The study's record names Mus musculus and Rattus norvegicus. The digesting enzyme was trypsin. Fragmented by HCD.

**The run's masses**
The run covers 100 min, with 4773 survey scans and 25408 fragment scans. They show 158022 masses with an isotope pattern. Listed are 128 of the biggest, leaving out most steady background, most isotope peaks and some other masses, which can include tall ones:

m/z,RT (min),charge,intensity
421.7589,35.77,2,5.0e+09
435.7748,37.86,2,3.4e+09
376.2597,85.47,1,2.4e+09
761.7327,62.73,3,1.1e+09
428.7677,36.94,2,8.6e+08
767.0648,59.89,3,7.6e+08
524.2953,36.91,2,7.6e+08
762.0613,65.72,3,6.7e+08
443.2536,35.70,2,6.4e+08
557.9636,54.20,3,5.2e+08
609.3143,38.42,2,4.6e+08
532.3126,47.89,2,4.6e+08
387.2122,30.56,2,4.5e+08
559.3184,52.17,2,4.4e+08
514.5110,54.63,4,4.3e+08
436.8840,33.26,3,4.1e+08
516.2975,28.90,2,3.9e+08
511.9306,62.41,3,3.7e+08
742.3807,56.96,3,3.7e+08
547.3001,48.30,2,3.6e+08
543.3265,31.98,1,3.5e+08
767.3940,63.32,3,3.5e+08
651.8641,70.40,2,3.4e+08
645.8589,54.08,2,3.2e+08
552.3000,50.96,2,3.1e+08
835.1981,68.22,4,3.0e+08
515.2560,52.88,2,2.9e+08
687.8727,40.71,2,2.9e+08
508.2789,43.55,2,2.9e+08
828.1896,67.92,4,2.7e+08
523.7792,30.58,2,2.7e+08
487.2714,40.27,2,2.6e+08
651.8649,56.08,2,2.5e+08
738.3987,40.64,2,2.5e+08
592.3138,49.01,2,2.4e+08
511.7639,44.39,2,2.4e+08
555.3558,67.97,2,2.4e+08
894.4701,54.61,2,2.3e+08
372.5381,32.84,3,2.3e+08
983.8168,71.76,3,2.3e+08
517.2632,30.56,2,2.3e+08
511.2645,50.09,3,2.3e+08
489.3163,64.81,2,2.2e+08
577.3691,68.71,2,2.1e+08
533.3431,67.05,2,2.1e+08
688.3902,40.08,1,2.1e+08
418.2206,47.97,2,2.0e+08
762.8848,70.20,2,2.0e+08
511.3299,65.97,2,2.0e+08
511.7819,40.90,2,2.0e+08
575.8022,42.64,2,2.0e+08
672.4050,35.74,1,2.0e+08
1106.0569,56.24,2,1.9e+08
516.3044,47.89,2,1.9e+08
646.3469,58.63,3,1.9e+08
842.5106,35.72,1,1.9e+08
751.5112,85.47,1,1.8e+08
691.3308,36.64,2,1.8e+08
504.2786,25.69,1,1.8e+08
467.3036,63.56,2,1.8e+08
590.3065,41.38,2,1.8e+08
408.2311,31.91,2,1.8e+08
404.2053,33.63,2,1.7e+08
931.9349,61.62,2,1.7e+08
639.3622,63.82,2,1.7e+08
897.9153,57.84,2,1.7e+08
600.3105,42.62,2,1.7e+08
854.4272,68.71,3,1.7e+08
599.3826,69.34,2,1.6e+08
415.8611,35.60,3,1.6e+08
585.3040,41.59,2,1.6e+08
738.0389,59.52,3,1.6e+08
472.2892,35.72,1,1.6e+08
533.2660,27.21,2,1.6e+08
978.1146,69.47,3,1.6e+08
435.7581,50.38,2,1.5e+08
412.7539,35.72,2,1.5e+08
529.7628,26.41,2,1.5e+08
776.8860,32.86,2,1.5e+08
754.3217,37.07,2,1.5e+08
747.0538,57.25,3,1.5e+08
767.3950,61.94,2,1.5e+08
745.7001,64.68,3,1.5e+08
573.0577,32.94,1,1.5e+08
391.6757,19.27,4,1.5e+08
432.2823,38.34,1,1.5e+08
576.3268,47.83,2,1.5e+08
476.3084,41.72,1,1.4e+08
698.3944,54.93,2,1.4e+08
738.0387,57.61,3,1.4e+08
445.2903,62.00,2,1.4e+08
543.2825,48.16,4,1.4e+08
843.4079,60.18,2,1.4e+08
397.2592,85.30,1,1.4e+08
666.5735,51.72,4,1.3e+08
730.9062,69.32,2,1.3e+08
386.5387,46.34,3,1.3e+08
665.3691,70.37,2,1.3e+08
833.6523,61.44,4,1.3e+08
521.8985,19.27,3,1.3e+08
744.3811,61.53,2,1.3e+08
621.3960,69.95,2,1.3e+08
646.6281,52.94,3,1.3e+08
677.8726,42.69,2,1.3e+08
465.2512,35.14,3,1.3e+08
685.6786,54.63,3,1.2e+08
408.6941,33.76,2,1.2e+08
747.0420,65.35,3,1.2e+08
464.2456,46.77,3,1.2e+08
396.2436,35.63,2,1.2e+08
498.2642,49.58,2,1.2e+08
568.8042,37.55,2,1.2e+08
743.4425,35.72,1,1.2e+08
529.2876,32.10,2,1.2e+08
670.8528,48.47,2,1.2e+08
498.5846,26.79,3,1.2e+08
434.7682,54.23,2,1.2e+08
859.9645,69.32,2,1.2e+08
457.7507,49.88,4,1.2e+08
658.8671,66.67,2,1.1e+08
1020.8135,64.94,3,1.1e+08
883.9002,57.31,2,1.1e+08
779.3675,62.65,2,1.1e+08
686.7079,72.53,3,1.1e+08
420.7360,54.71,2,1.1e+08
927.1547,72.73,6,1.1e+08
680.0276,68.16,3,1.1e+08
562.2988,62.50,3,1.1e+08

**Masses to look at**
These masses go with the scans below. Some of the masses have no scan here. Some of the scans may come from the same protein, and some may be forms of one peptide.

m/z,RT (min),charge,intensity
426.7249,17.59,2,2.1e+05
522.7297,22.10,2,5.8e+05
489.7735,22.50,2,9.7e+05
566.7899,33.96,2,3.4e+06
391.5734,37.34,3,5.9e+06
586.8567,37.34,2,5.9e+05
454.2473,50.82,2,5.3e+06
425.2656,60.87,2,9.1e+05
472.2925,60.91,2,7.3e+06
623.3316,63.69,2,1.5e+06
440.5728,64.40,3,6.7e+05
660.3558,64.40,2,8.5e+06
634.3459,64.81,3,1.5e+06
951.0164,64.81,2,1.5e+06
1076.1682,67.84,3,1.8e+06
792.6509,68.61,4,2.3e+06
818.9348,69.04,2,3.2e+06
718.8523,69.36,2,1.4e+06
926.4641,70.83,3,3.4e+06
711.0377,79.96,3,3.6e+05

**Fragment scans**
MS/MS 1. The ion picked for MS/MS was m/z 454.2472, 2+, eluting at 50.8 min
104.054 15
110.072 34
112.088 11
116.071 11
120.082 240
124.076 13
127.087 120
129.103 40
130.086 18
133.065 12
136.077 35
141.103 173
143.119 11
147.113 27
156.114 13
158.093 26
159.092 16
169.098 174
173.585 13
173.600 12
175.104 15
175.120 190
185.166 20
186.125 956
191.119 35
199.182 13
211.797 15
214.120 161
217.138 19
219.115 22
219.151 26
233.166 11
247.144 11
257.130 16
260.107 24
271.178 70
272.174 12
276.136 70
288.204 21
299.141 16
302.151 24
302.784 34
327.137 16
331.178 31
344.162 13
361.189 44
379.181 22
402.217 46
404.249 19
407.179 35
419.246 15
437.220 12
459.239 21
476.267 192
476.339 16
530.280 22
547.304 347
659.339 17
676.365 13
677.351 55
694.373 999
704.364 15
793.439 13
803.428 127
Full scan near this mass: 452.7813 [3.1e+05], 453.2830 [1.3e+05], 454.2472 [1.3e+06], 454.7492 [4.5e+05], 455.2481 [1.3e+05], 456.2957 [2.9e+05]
Possible peptides: {"NVFAGMIR": "confident"}
Protein: Leucine-rich repeat transmembrane neuronal protein 3 (Lrrtm3, D3ZAL8, Rattus norvegicus)
Peak labels: 175.12 = y1, 288.20 = y2, 419.25 = y3, 476.27 = y4, 547.30 = y5, 694.37 = y6, 793.44 = y7, 214.12 = b2, 361.19 = b3, 158.09 = y1-NH3, 271.18 = y2-NH3, 402.22 = y3-NH3, 459.24 = y4-NH3, 530.28 = y5-NH3, 677.35 = y6-NH3, 344.16 = b3-NH3, 186.13 = a2, 191.12 = internal FA-CO, 219.12 = internal FA, 219.15 = internal VF-CO, 247.14 = internal VF, 260.11 = internal AGM, 276.14 = internal FAG, 407.18 = internal FAGM, 104.05 = immonium M, 112.09 = immonium R-NH3, 120.08 = immonium F

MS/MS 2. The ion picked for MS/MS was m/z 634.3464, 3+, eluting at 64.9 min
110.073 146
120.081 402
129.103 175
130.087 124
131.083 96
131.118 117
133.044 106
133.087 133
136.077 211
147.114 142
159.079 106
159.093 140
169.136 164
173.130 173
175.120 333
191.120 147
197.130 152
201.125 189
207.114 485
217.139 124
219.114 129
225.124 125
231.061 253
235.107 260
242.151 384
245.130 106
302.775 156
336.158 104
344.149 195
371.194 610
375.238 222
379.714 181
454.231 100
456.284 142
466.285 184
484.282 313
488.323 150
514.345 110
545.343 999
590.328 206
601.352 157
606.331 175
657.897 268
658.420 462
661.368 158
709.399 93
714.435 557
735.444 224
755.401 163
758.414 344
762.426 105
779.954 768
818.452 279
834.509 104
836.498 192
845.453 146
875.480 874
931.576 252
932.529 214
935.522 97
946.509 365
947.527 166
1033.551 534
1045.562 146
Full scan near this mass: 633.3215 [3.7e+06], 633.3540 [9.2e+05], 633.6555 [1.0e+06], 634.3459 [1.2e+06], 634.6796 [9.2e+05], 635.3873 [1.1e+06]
Possible peptides: {"LQEIPSSISAGC[Carbamidomethyl]LGLSLR": "confident"}
Protein: Leucine-rich repeat transmembrane neuronal protein 3 (Lrrtm3, D3ZAL8, Rattus norvegicus)
Peak labels: 175.12 = y1, 375.24 = y3, 488.32 = y4, 545.34 = y5, 658.42 = y6, 818.45 = y7, 875.48 = y8, 946.51 = y9, 1033.55 = y10, 242.15 = b2, 371.19 = b3, 484.28 = b4, 755.40 = b7, 225.12 = b2-NH3, 456.28 = a4, 133.04 = immonium C(cam)

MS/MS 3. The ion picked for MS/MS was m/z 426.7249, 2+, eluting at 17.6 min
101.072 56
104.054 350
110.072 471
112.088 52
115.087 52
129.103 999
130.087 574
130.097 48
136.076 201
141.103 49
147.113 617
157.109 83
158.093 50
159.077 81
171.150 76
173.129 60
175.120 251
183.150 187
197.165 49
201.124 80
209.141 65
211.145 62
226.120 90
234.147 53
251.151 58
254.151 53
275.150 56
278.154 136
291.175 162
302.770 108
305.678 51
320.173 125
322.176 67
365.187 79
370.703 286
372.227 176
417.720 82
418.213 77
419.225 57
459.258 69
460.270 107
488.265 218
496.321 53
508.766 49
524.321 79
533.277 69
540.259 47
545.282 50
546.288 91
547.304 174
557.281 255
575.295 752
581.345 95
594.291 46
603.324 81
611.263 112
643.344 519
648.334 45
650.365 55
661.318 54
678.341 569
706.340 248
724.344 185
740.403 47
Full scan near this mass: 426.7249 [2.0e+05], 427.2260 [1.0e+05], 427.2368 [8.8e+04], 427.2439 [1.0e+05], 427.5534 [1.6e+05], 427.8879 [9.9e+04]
Possible peptides: {"RYPASMK": "probable"}
Protein: Leucine-rich repeat transmembrane neuronal protein 3 (Lrrtm3, D3ZAL8, Rattus norvegicus) (or a close relative)
Peak labels: 147.11 = y1, 278.15 = y2, 365.19 = y3, 533.28 = y5, 320.17 = b2, 488.27 = b4, 575.30 = b5, 706.34 = b6, 129.10 = y1-H2O, 130.09 = y1-NH3, 557.28 = b5-H2O, 460.27 = a4, 547.30 = a5, 678.34 = a6, 417.72 = precursor-H2O++, 418.21 = precursor-NH3++, 159.08 = internal AS, 104.05 = immonium M, 112.09 = immonium R-NH3, 136.08 = immonium Y
Likely co-fragmented peptide: LPPSSPQK [z=2] - 211.15 = b2, 372.23 = y3, 459.26 = y4, 546.29 = y5, 643.34 = y6

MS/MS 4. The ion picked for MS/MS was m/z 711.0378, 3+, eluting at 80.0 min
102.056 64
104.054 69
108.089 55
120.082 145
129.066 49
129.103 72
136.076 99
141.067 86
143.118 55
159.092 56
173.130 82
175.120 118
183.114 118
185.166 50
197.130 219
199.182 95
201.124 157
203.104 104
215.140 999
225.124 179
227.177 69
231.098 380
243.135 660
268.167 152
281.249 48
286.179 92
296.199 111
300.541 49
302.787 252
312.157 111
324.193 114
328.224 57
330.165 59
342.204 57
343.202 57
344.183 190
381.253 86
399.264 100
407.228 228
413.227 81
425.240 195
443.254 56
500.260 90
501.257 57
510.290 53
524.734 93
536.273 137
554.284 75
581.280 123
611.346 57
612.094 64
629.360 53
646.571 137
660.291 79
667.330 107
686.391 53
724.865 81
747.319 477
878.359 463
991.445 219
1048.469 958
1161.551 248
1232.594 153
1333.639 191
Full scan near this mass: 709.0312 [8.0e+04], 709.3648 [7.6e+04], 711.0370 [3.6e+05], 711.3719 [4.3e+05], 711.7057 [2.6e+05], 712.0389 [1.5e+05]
Possible peptides: {"ELVTEILTALGLMSC[Carbamidomethyl]SHTR": "confident"}
Protein: ATP-binding cassette subfamily G member 4 (Abcg4, D3ZCM3, Rattus norvegicus)
Peak labels: 175.12 = y1, 413.23 = y3, 500.26 = y4, 660.29 = y5, 747.32 = y6, 878.36 = y7, 991.45 = y8, 1048.47 = y9, 524.73 = y9++, 1161.55 = y10, 581.28 = y10++, 1232.59 = y11, 1333.64 = y12, 667.33 = y12++, 243.14 = b2, 342.20 = b3, 443.25 = b4, 225.12 = b2-H2O, 324.19 = b3-H2O, 425.24 = b4-H2O, 554.28 = b5-H2O, 102.06 = a1, 215.14 = a2, 173.13 = internal VT-CO, 183.11 = internal VT-H2O, 199.18 = internal IL-CO, 201.12 = internal VT, 203.10 = internal TE-CO, 227.18 = internal IL, 231.10 = internal TE, 268.17 = internal LTA-H2O, 286.18 = internal LTA, 312.16 = internal VTE-H2O, 328.22 = internal ILT, 330.17 = internal VTE, 344.18 = internal TEI, 399.26 = internal ILTA, 104.05 = immonium M

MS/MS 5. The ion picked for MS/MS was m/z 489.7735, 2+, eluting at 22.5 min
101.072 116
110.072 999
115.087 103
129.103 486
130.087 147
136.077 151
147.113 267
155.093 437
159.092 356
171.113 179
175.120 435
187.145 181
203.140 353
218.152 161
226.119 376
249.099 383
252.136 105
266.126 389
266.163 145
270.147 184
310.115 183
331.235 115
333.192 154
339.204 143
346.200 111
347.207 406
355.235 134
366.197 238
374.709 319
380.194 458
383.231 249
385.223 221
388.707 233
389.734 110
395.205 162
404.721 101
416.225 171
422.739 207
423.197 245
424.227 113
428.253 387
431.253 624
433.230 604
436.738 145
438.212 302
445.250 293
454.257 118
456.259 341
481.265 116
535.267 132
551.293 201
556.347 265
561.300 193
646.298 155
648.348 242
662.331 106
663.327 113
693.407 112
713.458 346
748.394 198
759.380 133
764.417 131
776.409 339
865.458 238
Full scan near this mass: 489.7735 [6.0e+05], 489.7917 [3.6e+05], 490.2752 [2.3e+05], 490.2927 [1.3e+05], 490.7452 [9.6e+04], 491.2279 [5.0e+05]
Possible peptides: {"IGDHKPQLA": "confident"}
Protein: Leucine-rich repeat transmembrane neuronal protein 3 (Lrrtm3, D3ZAL8, Rattus norvegicus)
Peak labels: 203.14 = y2, 428.25 = y4, 556.35 = y5, 693.41 = y6, 347.21 = y6++, 404.72 = y7++, 865.46 = y8, 433.23 = y8++, 171.11 = b2, 423.20 = b4, 551.29 = b5, 648.35 = b6, 776.41 = b7, 388.71 = b7++, 445.25 = b8++, 424.23 = y8-H2O++, 759.38 = b7-NH3, 380.19 = b7-NH3++, 436.74 = b8-NH3++, 395.21 = a4, 481.27 = precursor-NH3++, 310.12 = internal GDH, 339.20 = internal PQL, 438.21 = internal GDHK, 101.07 = immonium Q, 110.07 = immonium H

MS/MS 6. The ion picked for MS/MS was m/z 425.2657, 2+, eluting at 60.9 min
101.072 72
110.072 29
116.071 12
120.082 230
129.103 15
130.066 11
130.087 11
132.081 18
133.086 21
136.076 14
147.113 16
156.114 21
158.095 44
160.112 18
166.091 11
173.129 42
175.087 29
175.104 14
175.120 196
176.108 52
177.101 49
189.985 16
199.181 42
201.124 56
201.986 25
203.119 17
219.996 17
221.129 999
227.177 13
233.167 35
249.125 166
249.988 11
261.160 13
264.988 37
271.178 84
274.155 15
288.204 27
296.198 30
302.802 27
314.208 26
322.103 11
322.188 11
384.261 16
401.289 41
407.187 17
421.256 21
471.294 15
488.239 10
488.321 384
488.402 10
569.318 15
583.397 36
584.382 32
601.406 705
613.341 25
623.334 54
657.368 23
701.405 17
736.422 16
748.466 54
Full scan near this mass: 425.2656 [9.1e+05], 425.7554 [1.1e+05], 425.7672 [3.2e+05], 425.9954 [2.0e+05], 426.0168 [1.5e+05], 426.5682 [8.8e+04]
Possible peptides: {"TFLSILR": "confident"}
Protein: ATP-binding cassette subfamily G member 4 (Abcg4, D3ZCM3, Rattus norvegicus) (or a close relative)
Peak labels: 175.12 = y1, 288.20 = y2, 401.29 = y3, 488.32 = y4, 601.41 = y5, 249.13 = b2, 158.10 = y1-NH3, 271.18 = y2-NH3, 384.26 = y3-NH3, 471.29 = y4-NH3, 583.40 = y5-H2O, 584.38 = y5-NH3, 221.13 = a2, 173.13 = internal LS-CO, 199.18 = internal IL-CO, 201.12 = internal LS, 227.18 = internal IL, 233.17 = internal FL-CO, 261.16 = internal FL, 296.20 = internal LSI-H2O, 314.21 = internal LSI, 120.08 = immonium F

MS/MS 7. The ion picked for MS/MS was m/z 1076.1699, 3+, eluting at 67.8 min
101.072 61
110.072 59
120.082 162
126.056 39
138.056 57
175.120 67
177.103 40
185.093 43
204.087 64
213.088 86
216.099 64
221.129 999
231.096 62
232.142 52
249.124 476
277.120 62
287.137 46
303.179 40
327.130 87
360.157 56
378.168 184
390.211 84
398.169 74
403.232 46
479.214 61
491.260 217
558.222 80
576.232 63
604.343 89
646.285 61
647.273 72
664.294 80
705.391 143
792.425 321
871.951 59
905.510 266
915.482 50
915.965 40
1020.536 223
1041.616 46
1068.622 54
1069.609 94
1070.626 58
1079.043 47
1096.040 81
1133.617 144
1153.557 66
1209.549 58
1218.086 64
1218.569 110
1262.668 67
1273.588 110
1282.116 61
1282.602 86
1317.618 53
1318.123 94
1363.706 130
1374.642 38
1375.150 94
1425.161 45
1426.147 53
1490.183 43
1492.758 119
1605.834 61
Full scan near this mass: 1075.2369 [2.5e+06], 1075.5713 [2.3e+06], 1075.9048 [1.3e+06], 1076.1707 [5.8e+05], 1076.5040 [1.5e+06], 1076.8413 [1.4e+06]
Possible peptides: {"TFETNAQEDTMESHLETELDLSTITSAGR": "confident"}
Protein: Leucine-rich repeat transmembrane neuronal protein 3 (Lrrtm3, D3ZAL8, Rattus norvegicus)
Peak labels: 175.12 = y1, 232.14 = y2, 303.18 = y3, 390.21 = y4, 491.26 = y5, 604.34 = y6, 705.39 = y7, 792.43 = y8, 905.51 = y9, 1020.54 = y10, 1133.62 = y11, 1262.67 = y12, 1363.71 = y13, 1492.76 = y14, 1605.83 = y15, 871.95 = y16++, 915.48 = y17++, 1096.04 = y20++, 1153.56 = y21++, 1218.09 = y22++, 1282.12 = y23++, 1317.62 = y24++, 1374.64 = y25++, 1425.16 = y26++, 249.12 = b2, 378.17 = b3, 479.21 = b4, 664.29 = b6, 1209.55 = y22-NH3++, 1273.59 = y23-NH3++, 360.16 = b3-H2O, 576.23 = b5-NH3, 646.29 = b6-H2O, 647.27 = b6-NH3, 221.13 = a2, 216.10 = internal TN, 277.12 = internal FE, 287.14 = internal TNA, 101.07 = immonium Q, 110.07 = immonium H, 120.08 = immonium F, 1318.12 = y24++ isotope, 1375.15 = y25++ isotope

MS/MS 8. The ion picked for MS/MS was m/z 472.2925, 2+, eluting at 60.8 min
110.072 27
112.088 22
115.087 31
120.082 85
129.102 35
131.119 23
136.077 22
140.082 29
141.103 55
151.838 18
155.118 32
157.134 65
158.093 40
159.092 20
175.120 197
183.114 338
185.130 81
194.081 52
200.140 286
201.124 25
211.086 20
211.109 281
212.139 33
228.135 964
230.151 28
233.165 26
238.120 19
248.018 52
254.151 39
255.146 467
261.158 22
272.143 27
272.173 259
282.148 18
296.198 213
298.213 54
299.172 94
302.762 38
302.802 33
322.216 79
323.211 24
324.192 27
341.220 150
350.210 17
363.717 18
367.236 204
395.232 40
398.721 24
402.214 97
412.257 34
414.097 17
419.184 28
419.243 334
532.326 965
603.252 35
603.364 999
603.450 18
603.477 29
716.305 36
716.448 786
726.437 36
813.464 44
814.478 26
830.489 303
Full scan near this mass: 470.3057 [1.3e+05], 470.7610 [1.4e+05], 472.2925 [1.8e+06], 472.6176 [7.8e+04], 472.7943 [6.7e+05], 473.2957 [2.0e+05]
Possible peptides: {"LNLALFPR": "confident"}
Protein: Leucine-rich repeat transmembrane neuronal protein 3 (Lrrtm3, D3ZAL8, Rattus norvegicus)
Peak labels: 175.12 = y1, 272.17 = y2, 419.24 = y3, 532.33 = y4, 603.36 = y5, 716.45 = y6, 830.49 = y7, 228.14 = b2, 341.22 = b3, 412.26 = b4, 158.09 = y1-NH3, 255.15 = y2-NH3, 402.21 = y3-NH3, 813.46 = y7-NH3, 211.11 = b2-NH3, 323.21 = b3-H2O, 324.19 = b3-NH3, 395.23 = b4-NH3, 200.14 = a2, 157.13 = internal LA-CO, 185.13 = internal LA, 298.21 = internal LAL, 299.17 = internal NLA, 112.09 = immonium R-NH3, 120.08 = immonium F

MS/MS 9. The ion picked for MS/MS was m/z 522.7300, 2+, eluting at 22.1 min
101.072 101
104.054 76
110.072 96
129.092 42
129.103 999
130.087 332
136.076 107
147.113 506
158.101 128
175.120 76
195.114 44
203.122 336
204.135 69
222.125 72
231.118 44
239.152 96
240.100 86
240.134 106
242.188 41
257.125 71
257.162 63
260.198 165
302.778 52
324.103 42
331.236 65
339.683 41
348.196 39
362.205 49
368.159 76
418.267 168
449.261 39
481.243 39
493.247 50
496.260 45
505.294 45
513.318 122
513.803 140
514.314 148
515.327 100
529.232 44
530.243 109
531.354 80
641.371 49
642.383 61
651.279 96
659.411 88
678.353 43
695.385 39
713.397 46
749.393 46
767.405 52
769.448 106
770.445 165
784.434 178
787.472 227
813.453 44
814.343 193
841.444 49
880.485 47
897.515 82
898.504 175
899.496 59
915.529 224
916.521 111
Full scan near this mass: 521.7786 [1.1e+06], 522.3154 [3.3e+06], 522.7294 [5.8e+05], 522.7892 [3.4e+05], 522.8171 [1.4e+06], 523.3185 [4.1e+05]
Possible peptides: {"MVYC[Carbamidomethyl]ESQK": "probable"}
Protein: Leucine-rich repeat transmembrane neuronal protein 3 (Lrrtm3, D3ZAL8, Rattus norvegicus)
Peak labels: 147.11 = y1, 362.21 = y3, 651.28 = y5, 814.34 = y6, 231.12 = b2, 129.10 = y1-H2O, 130.09 = y1-NH3, 203.12 = a2, 101.07 = immonium Q, 104.05 = immonium M, 136.08 = immonium Y
Likely co-fragmented peptide: KQQQLSALK [z=2] - 257.16 = b2, 260.20 = y2, 331.24 = y3, 418.27 = y4, 531.35 = y5, 659.41 = y6, 713.40 = b6, 784.43 = b7, 787.47 = y7, 897.52 = b8, 915.53 = y8

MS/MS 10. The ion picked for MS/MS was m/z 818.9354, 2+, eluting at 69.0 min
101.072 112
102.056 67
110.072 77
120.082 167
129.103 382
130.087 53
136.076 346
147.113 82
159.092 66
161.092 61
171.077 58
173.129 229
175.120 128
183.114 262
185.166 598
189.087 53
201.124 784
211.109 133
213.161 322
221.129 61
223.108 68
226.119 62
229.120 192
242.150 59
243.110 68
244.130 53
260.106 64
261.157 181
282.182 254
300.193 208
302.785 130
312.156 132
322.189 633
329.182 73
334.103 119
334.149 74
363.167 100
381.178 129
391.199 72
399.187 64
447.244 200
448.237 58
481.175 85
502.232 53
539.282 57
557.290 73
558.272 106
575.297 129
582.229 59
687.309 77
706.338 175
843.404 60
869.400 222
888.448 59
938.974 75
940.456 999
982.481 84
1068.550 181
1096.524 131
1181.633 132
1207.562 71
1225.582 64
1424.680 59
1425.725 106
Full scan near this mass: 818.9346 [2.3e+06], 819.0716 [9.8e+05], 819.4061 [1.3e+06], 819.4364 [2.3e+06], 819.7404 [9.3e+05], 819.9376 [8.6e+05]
Possible peptides: {"LVSLQNLYMQWNK": "confident"}
Protein: Leucine-rich repeat transmembrane neuronal protein 3 (Lrrtm3, D3ZAL8, Rattus norvegicus)
Peak labels: 147.11 = y1, 261.16 = y2, 575.30 = y4, 706.34 = y5, 869.40 = y6, 982.48 = y7, 1096.52 = y8, 213.16 = b2, 300.19 = b3, 129.10 = y1-H2O, 130.09 = y1-NH3, 244.13 = y2-NH3, 558.27 = y4-NH3, 1207.56 = y9-NH3, 282.18 = b3-H2O, 185.17 = a2, 329.18 = internal SLQ, 391.20 = internal NLY, 101.07 = immonium Q, 136.08 = immonium Y, 159.09 = immonium W
Likely co-fragmented peptide: EVTSYTFSMDILKPGVSYDFR [z=3] - 175.12 = y1, 229.12 = b2, 322.19 = y2, 687.31 = y5, 843.40 = y7, 940.46 = y8, 1068.55 = y9, 1181.63 = y10

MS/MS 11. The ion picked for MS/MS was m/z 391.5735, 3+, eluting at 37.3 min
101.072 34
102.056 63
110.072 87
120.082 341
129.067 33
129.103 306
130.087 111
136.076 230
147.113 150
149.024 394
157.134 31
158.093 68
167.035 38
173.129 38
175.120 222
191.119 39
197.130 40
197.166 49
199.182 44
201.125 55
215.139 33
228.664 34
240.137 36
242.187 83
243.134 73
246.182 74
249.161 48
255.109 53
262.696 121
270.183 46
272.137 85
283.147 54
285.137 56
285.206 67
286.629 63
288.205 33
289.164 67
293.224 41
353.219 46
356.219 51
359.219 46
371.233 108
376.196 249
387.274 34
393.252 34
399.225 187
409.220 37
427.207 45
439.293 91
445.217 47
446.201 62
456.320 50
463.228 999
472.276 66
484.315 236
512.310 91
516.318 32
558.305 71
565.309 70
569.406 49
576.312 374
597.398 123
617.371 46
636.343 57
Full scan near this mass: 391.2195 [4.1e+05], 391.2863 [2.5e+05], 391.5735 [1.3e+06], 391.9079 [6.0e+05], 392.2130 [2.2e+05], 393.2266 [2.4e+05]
Possible peptides: {"LKELILSSNR": "confident"}
Protein: Leucine-rich repeat transmembrane neuronal protein 3 (Lrrtm3, D3ZAL8, Rattus norvegicus)
Peak labels: 175.12 = y1, 289.16 = y2, 376.20 = y3, 463.23 = y4, 576.31 = y5, 242.19 = b2, 371.23 = b3, 484.32 = b4, 597.40 = b5, 158.09 = y1-NH3, 272.14 = y2-NH3, 445.22 = y4-H2O, 446.20 = y4-NH3, 558.31 = y5-H2O, 353.22 = b3-H2O, 456.32 = a4, 569.41 = a5, 173.13 = internal LS-CO, 201.13 = internal LS, 215.14 = internal EL-CO, 243.13 = internal EL, 356.22 = internal ELI, 102.06 = immonium E

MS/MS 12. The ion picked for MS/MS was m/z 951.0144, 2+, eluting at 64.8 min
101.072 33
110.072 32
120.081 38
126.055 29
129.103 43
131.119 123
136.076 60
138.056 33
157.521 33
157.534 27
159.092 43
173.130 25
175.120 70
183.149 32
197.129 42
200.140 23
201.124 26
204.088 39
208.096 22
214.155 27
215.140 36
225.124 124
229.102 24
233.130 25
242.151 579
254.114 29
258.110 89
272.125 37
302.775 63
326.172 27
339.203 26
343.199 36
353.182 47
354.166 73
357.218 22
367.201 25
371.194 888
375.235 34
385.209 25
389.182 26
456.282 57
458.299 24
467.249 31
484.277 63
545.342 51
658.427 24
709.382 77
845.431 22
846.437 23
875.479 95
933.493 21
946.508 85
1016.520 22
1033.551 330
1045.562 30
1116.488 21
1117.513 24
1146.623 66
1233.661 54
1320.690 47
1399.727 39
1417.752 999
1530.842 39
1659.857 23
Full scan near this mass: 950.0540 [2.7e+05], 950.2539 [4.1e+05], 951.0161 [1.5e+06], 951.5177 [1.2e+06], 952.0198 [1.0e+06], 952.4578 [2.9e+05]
Same neutral mass as scan 2, in a different charge state and at about the same time. Recurring here: scan 2's b4, y1, y3, y5, y6, y8, y9 and y10.
Possible peptides: {"LQEIPSSISAGC[Carbamidomethyl]LGLSLR": "confident"}
Protein: Leucine-rich repeat transmembrane neuronal protein 3 (Lrrtm3, D3ZAL8, Rattus norvegicus)
Peak labels: 175.12 = y1, 375.24 = y3, 545.34 = y5, 658.43 = y6, 875.48 = y8, 946.51 = y9, 1033.55 = y10, 1146.62 = y11, 1233.66 = y12, 1320.69 = y13, 1417.75 = y14, 709.38 = y14++, 1530.84 = y15, 1659.86 = y16, 242.15 = b2, 371.19 = b3, 484.28 = b4, 357.22 = y3-H2O, 1016.52 = y10-NH3, 1399.73 = y14-H2O, 225.12 = b2-NH3, 353.18 = b3-H2O, 354.17 = b3-NH3, 467.25 = b4-NH3, 214.16 = a2, 343.20 = a3, 456.28 = a4, 173.13 = internal SI-CO, 201.12 = internal SI, 254.11 = internal PSS-H2O, 258.11 = internal QE, 272.13 = internal PSS, 385.21 = internal IPSS, 101.07 = immonium Q

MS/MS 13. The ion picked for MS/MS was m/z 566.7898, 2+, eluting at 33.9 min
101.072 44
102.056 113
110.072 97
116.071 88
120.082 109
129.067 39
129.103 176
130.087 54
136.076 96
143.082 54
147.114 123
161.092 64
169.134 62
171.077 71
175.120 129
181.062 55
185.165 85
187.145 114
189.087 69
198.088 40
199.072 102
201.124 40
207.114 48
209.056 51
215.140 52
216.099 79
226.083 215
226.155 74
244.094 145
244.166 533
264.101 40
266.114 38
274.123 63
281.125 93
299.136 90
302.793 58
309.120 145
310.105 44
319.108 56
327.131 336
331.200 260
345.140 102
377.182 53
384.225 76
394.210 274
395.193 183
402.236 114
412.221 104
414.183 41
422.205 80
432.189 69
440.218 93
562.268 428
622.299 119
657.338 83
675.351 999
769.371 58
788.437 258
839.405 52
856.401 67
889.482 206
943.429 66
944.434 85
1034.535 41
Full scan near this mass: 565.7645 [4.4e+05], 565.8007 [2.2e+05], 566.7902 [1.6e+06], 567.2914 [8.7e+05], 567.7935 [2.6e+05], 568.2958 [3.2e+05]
Possible peptides: {"ENTIIC[Carbamidomethyl]ASPK": "possible", "ENTILC[Carbamidomethyl]ASPK": "possible"}
Protein: Leucine-rich repeat transmembrane neuronal protein 3 (Lrrtm3, D3ZAL8, Rattus norvegicus)
Peak labels (first sequence): 147.11 = y1, 244.17 = y2, 331.20 = y3, 402.24 = y4, 562.27 = y5, 675.35 = y6, 788.44 = y7, 889.48 = y8, 244.09 = b2, 345.14 = b3, 129.10 = y1-H2O, 130.09 = y1-NH3, 226.16 = y2-H2O, 384.23 = y4-H2O, 657.34 = y6-H2O, 226.08 = b2-H2O, 327.13 = b3-H2O, 440.22 = b4-H2O, 102.06 = a1, 216.10 = a2, 187.15 = internal TI-CO, 215.14 = internal TI, 274.12 = internal IC[Carbamidomethyl], 319.11 = internal C[Carbamidomethyl]AS, 432.19 = internal IC[Carbamidomethyl]AS
Likely co-fragmented peptide: STSSFSC[Carbamidomethyl]LSR [z=2] - 175.12 = y1, 189.09 = b2, 622.30 = y5, 769.37 = y6, 856.40 = y7, 943.43 = y8

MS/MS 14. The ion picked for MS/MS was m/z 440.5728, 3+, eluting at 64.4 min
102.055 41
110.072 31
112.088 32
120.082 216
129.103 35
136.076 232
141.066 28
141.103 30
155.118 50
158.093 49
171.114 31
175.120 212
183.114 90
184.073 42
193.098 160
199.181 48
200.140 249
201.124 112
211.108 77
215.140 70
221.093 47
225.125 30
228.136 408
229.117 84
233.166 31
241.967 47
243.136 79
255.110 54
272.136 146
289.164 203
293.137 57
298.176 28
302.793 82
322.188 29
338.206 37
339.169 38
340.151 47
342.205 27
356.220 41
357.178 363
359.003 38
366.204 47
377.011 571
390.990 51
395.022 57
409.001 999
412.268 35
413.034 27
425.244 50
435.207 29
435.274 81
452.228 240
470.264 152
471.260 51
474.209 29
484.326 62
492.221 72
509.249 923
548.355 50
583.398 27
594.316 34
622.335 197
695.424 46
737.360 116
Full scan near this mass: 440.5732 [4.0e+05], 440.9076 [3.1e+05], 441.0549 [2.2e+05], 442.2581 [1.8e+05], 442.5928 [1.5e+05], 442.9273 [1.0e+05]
Possible peptides: {"NLELLDLGYNR": "confident"}
Protein: Leucine-rich repeat transmembrane neuronal protein 3 (Lrrtm3, D3ZAL8, Rattus norvegicus)
Peak labels: 175.12 = y1, 289.16 = y2, 452.23 = y3, 509.25 = y4, 622.34 = y5, 737.36 = y6, 228.14 = b2, 357.18 = b3, 470.26 = b4, 158.09 = y1-NH3, 272.14 = y2-NH3, 492.22 = y4-NH3, 211.11 = b2-NH3, 339.17 = b3-H2O, 340.15 = b3-NH3, 200.14 = a2, 171.11 = internal LG, 193.10 = internal GY-CO, 215.14 = internal LE-CO, 221.09 = internal GY, 225.13 = internal LE-H2O, 243.14 = internal LE, 342.21 = internal LLD, 356.22 = internal LEL, 102.06 = immonium E, 112.09 = immonium R-NH3, 136.08 = immonium Y

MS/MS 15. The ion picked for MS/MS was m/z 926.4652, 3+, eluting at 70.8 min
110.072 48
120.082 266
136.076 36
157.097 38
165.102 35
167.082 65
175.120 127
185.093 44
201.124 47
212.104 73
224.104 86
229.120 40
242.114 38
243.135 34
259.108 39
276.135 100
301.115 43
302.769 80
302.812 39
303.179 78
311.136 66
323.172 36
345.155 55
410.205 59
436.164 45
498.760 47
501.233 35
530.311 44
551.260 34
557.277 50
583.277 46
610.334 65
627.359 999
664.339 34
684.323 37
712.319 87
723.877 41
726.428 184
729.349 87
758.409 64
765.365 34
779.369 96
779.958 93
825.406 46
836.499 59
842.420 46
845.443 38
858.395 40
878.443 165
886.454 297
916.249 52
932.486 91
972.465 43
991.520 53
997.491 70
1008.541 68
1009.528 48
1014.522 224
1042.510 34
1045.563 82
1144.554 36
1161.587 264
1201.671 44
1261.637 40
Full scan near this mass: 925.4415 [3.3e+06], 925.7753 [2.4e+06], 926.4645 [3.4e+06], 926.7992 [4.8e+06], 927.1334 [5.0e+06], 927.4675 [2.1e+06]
Possible peptides: {"LDLSGNEIEAFSGPSVFQC[Carbamidomethyl]VPNLQR": "confident"}
Protein: Leucine-rich repeat transmembrane neuronal protein 3 (Lrrtm3, D3ZAL8, Rattus norvegicus)
Peak labels: 175.12 = y1, 303.18 = y2, 530.31 = y4, 627.36 = y5, 726.43 = y6, 886.45 = y7, 1014.52 = y8, 1161.59 = y9, 229.12 = b2, 729.35 = b7, 842.42 = b8, 1042.51 = b10, 610.33 = y5-NH3, 997.49 = y8-NH3, 1144.55 = y9-NH3, 583.28 = b6-NH3, 712.32 = b7-NH3, 825.41 = b8-NH3, 201.12 = a2, 157.10 = internal PS-CO, 167.08 = internal PS-H2O, 185.09 = internal PS, 212.10 = internal PN, 224.10 = internal SGP-H2O, 242.11 = internal SGP, 243.14 = internal EI, 276.14 = internal FQ, 301.12 = internal GNE, 436.16 = internal FQC[Carbamidomethyl], 120.08 = immonium F

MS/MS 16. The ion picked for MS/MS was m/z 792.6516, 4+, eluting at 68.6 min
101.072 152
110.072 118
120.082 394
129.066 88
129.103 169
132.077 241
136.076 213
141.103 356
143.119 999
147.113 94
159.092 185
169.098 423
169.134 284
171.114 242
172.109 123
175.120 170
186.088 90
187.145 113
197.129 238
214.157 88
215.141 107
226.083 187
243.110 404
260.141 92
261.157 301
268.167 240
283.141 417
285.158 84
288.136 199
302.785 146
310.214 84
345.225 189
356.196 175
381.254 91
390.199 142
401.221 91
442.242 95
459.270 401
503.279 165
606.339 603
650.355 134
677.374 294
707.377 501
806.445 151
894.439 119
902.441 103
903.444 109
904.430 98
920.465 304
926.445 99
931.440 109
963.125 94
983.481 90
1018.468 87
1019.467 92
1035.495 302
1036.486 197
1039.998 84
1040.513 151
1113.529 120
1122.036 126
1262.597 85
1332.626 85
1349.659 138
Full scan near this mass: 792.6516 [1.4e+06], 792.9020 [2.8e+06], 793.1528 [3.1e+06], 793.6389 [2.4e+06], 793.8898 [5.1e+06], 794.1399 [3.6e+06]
Possible peptides: {"GLNQLTWLYLDHNHISNIDENAFNGIR": "confident"}
Protein: Leucine-rich repeat transmembrane neuronal protein 3 (Lrrtm3, D3ZAL8, Rattus norvegicus)
Peak labels: 175.12 = y1, 345.23 = y3, 459.27 = y4, 606.34 = y5, 677.37 = y6, 920.47 = y8, 1035.50 = y9, 1262.60 = y11, 1349.66 = y12, 983.48 = y17++, 1040.00 = y18++, 171.11 = b2, 285.16 = b3, 442.24 = y4-NH3, 902.44 = y8-H2O, 903.44 = y8-NH3, 1018.47 = y9-NH3, 1332.63 = y12-NH3, 143.12 = a2, 186.09 = internal NA, 187.15 = internal LT-CO, 197.13 = internal LT-H2O, 215.14 = internal LT, 243.11 = internal NQ, 260.14 = internal TW-CO, 288.14 = internal TW, 356.20 = internal LNQ, 401.22 = internal LTW, 101.07 = immonium Q, 110.07 = immonium H, 120.08 = immonium F, 136.08 = immonium Y, 159.09 = immonium W, 1019.47 = y9-NH3 isotope

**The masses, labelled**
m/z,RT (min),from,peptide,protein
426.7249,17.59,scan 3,RYPASMK,Lrrtm3 (or a close relative)
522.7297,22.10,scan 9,MVYC[Carbamidomethyl]ESQK,Lrrtm3
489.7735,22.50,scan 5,IGDHKPQLA,Lrrtm3
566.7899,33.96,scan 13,ENTIIC[Carbamidomethyl]ASPK (I or L uncertain),Lrrtm3
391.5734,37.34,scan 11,LKELILSSNR,Lrrtm3
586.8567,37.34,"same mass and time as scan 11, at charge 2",LKELILSSNR,Lrrtm3
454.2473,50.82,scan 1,NVFAGMIR,Lrrtm3
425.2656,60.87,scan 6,TFLSILR,Abcg4 (or a close relative)
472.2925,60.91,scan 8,LNLALFPR,Lrrtm3
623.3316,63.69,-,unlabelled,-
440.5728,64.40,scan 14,NLELLDLGYNR,Lrrtm3
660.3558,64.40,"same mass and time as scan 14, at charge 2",NLELLDLGYNR,Lrrtm3
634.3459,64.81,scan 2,LQEIPSSISAGC[Carbamidomethyl]LGLSLR,Lrrtm3
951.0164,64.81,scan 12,LQEIPSSISAGC[Carbamidomethyl]LGLSLR,Lrrtm3
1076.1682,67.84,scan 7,TFETNAQEDTMESHLETELDLSTITSAGR,Lrrtm3
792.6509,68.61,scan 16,GLNQLTWLYLDHNHISNIDENAFNGIR,Lrrtm3
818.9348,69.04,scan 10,LVSLQNLYMQWNK,Lrrtm3
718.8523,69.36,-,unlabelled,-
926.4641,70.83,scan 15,LDLSGNEIEAFSGPSVFQC[Carbamidomethyl]VPNLQR,Lrrtm3
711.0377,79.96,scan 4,ELVTEILTALGLMSC[Carbamidomethyl]SHTR,Abcg4

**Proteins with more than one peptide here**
- Scans 1, 2, 3, 5, 7, 8, 9, 10, 11, 12, 13, 14, 15 and 16: 13 peptides of Leucine-rich repeat transmembrane neuronal protein 3 (Lrrtm3, D3ZAL8, Rattus norvegicus). These scans cover residues 44-69, 83-109, 111-120, 182-192, 199-206, 220-240, 258-282, 335-344, 445-451 and 545-582 of its 582 residues. 1 of the peptides could also come from a close relative.
- Scans 4 and 6: 2 peptides of ATP-binding cassette subfamily G member 4 (Abcg4, D3ZCM3, Rattus norvegicus). These scans cover residues 179-197 and 381-387 of its 650 residues. 1 of the peptides could also come from a close relative.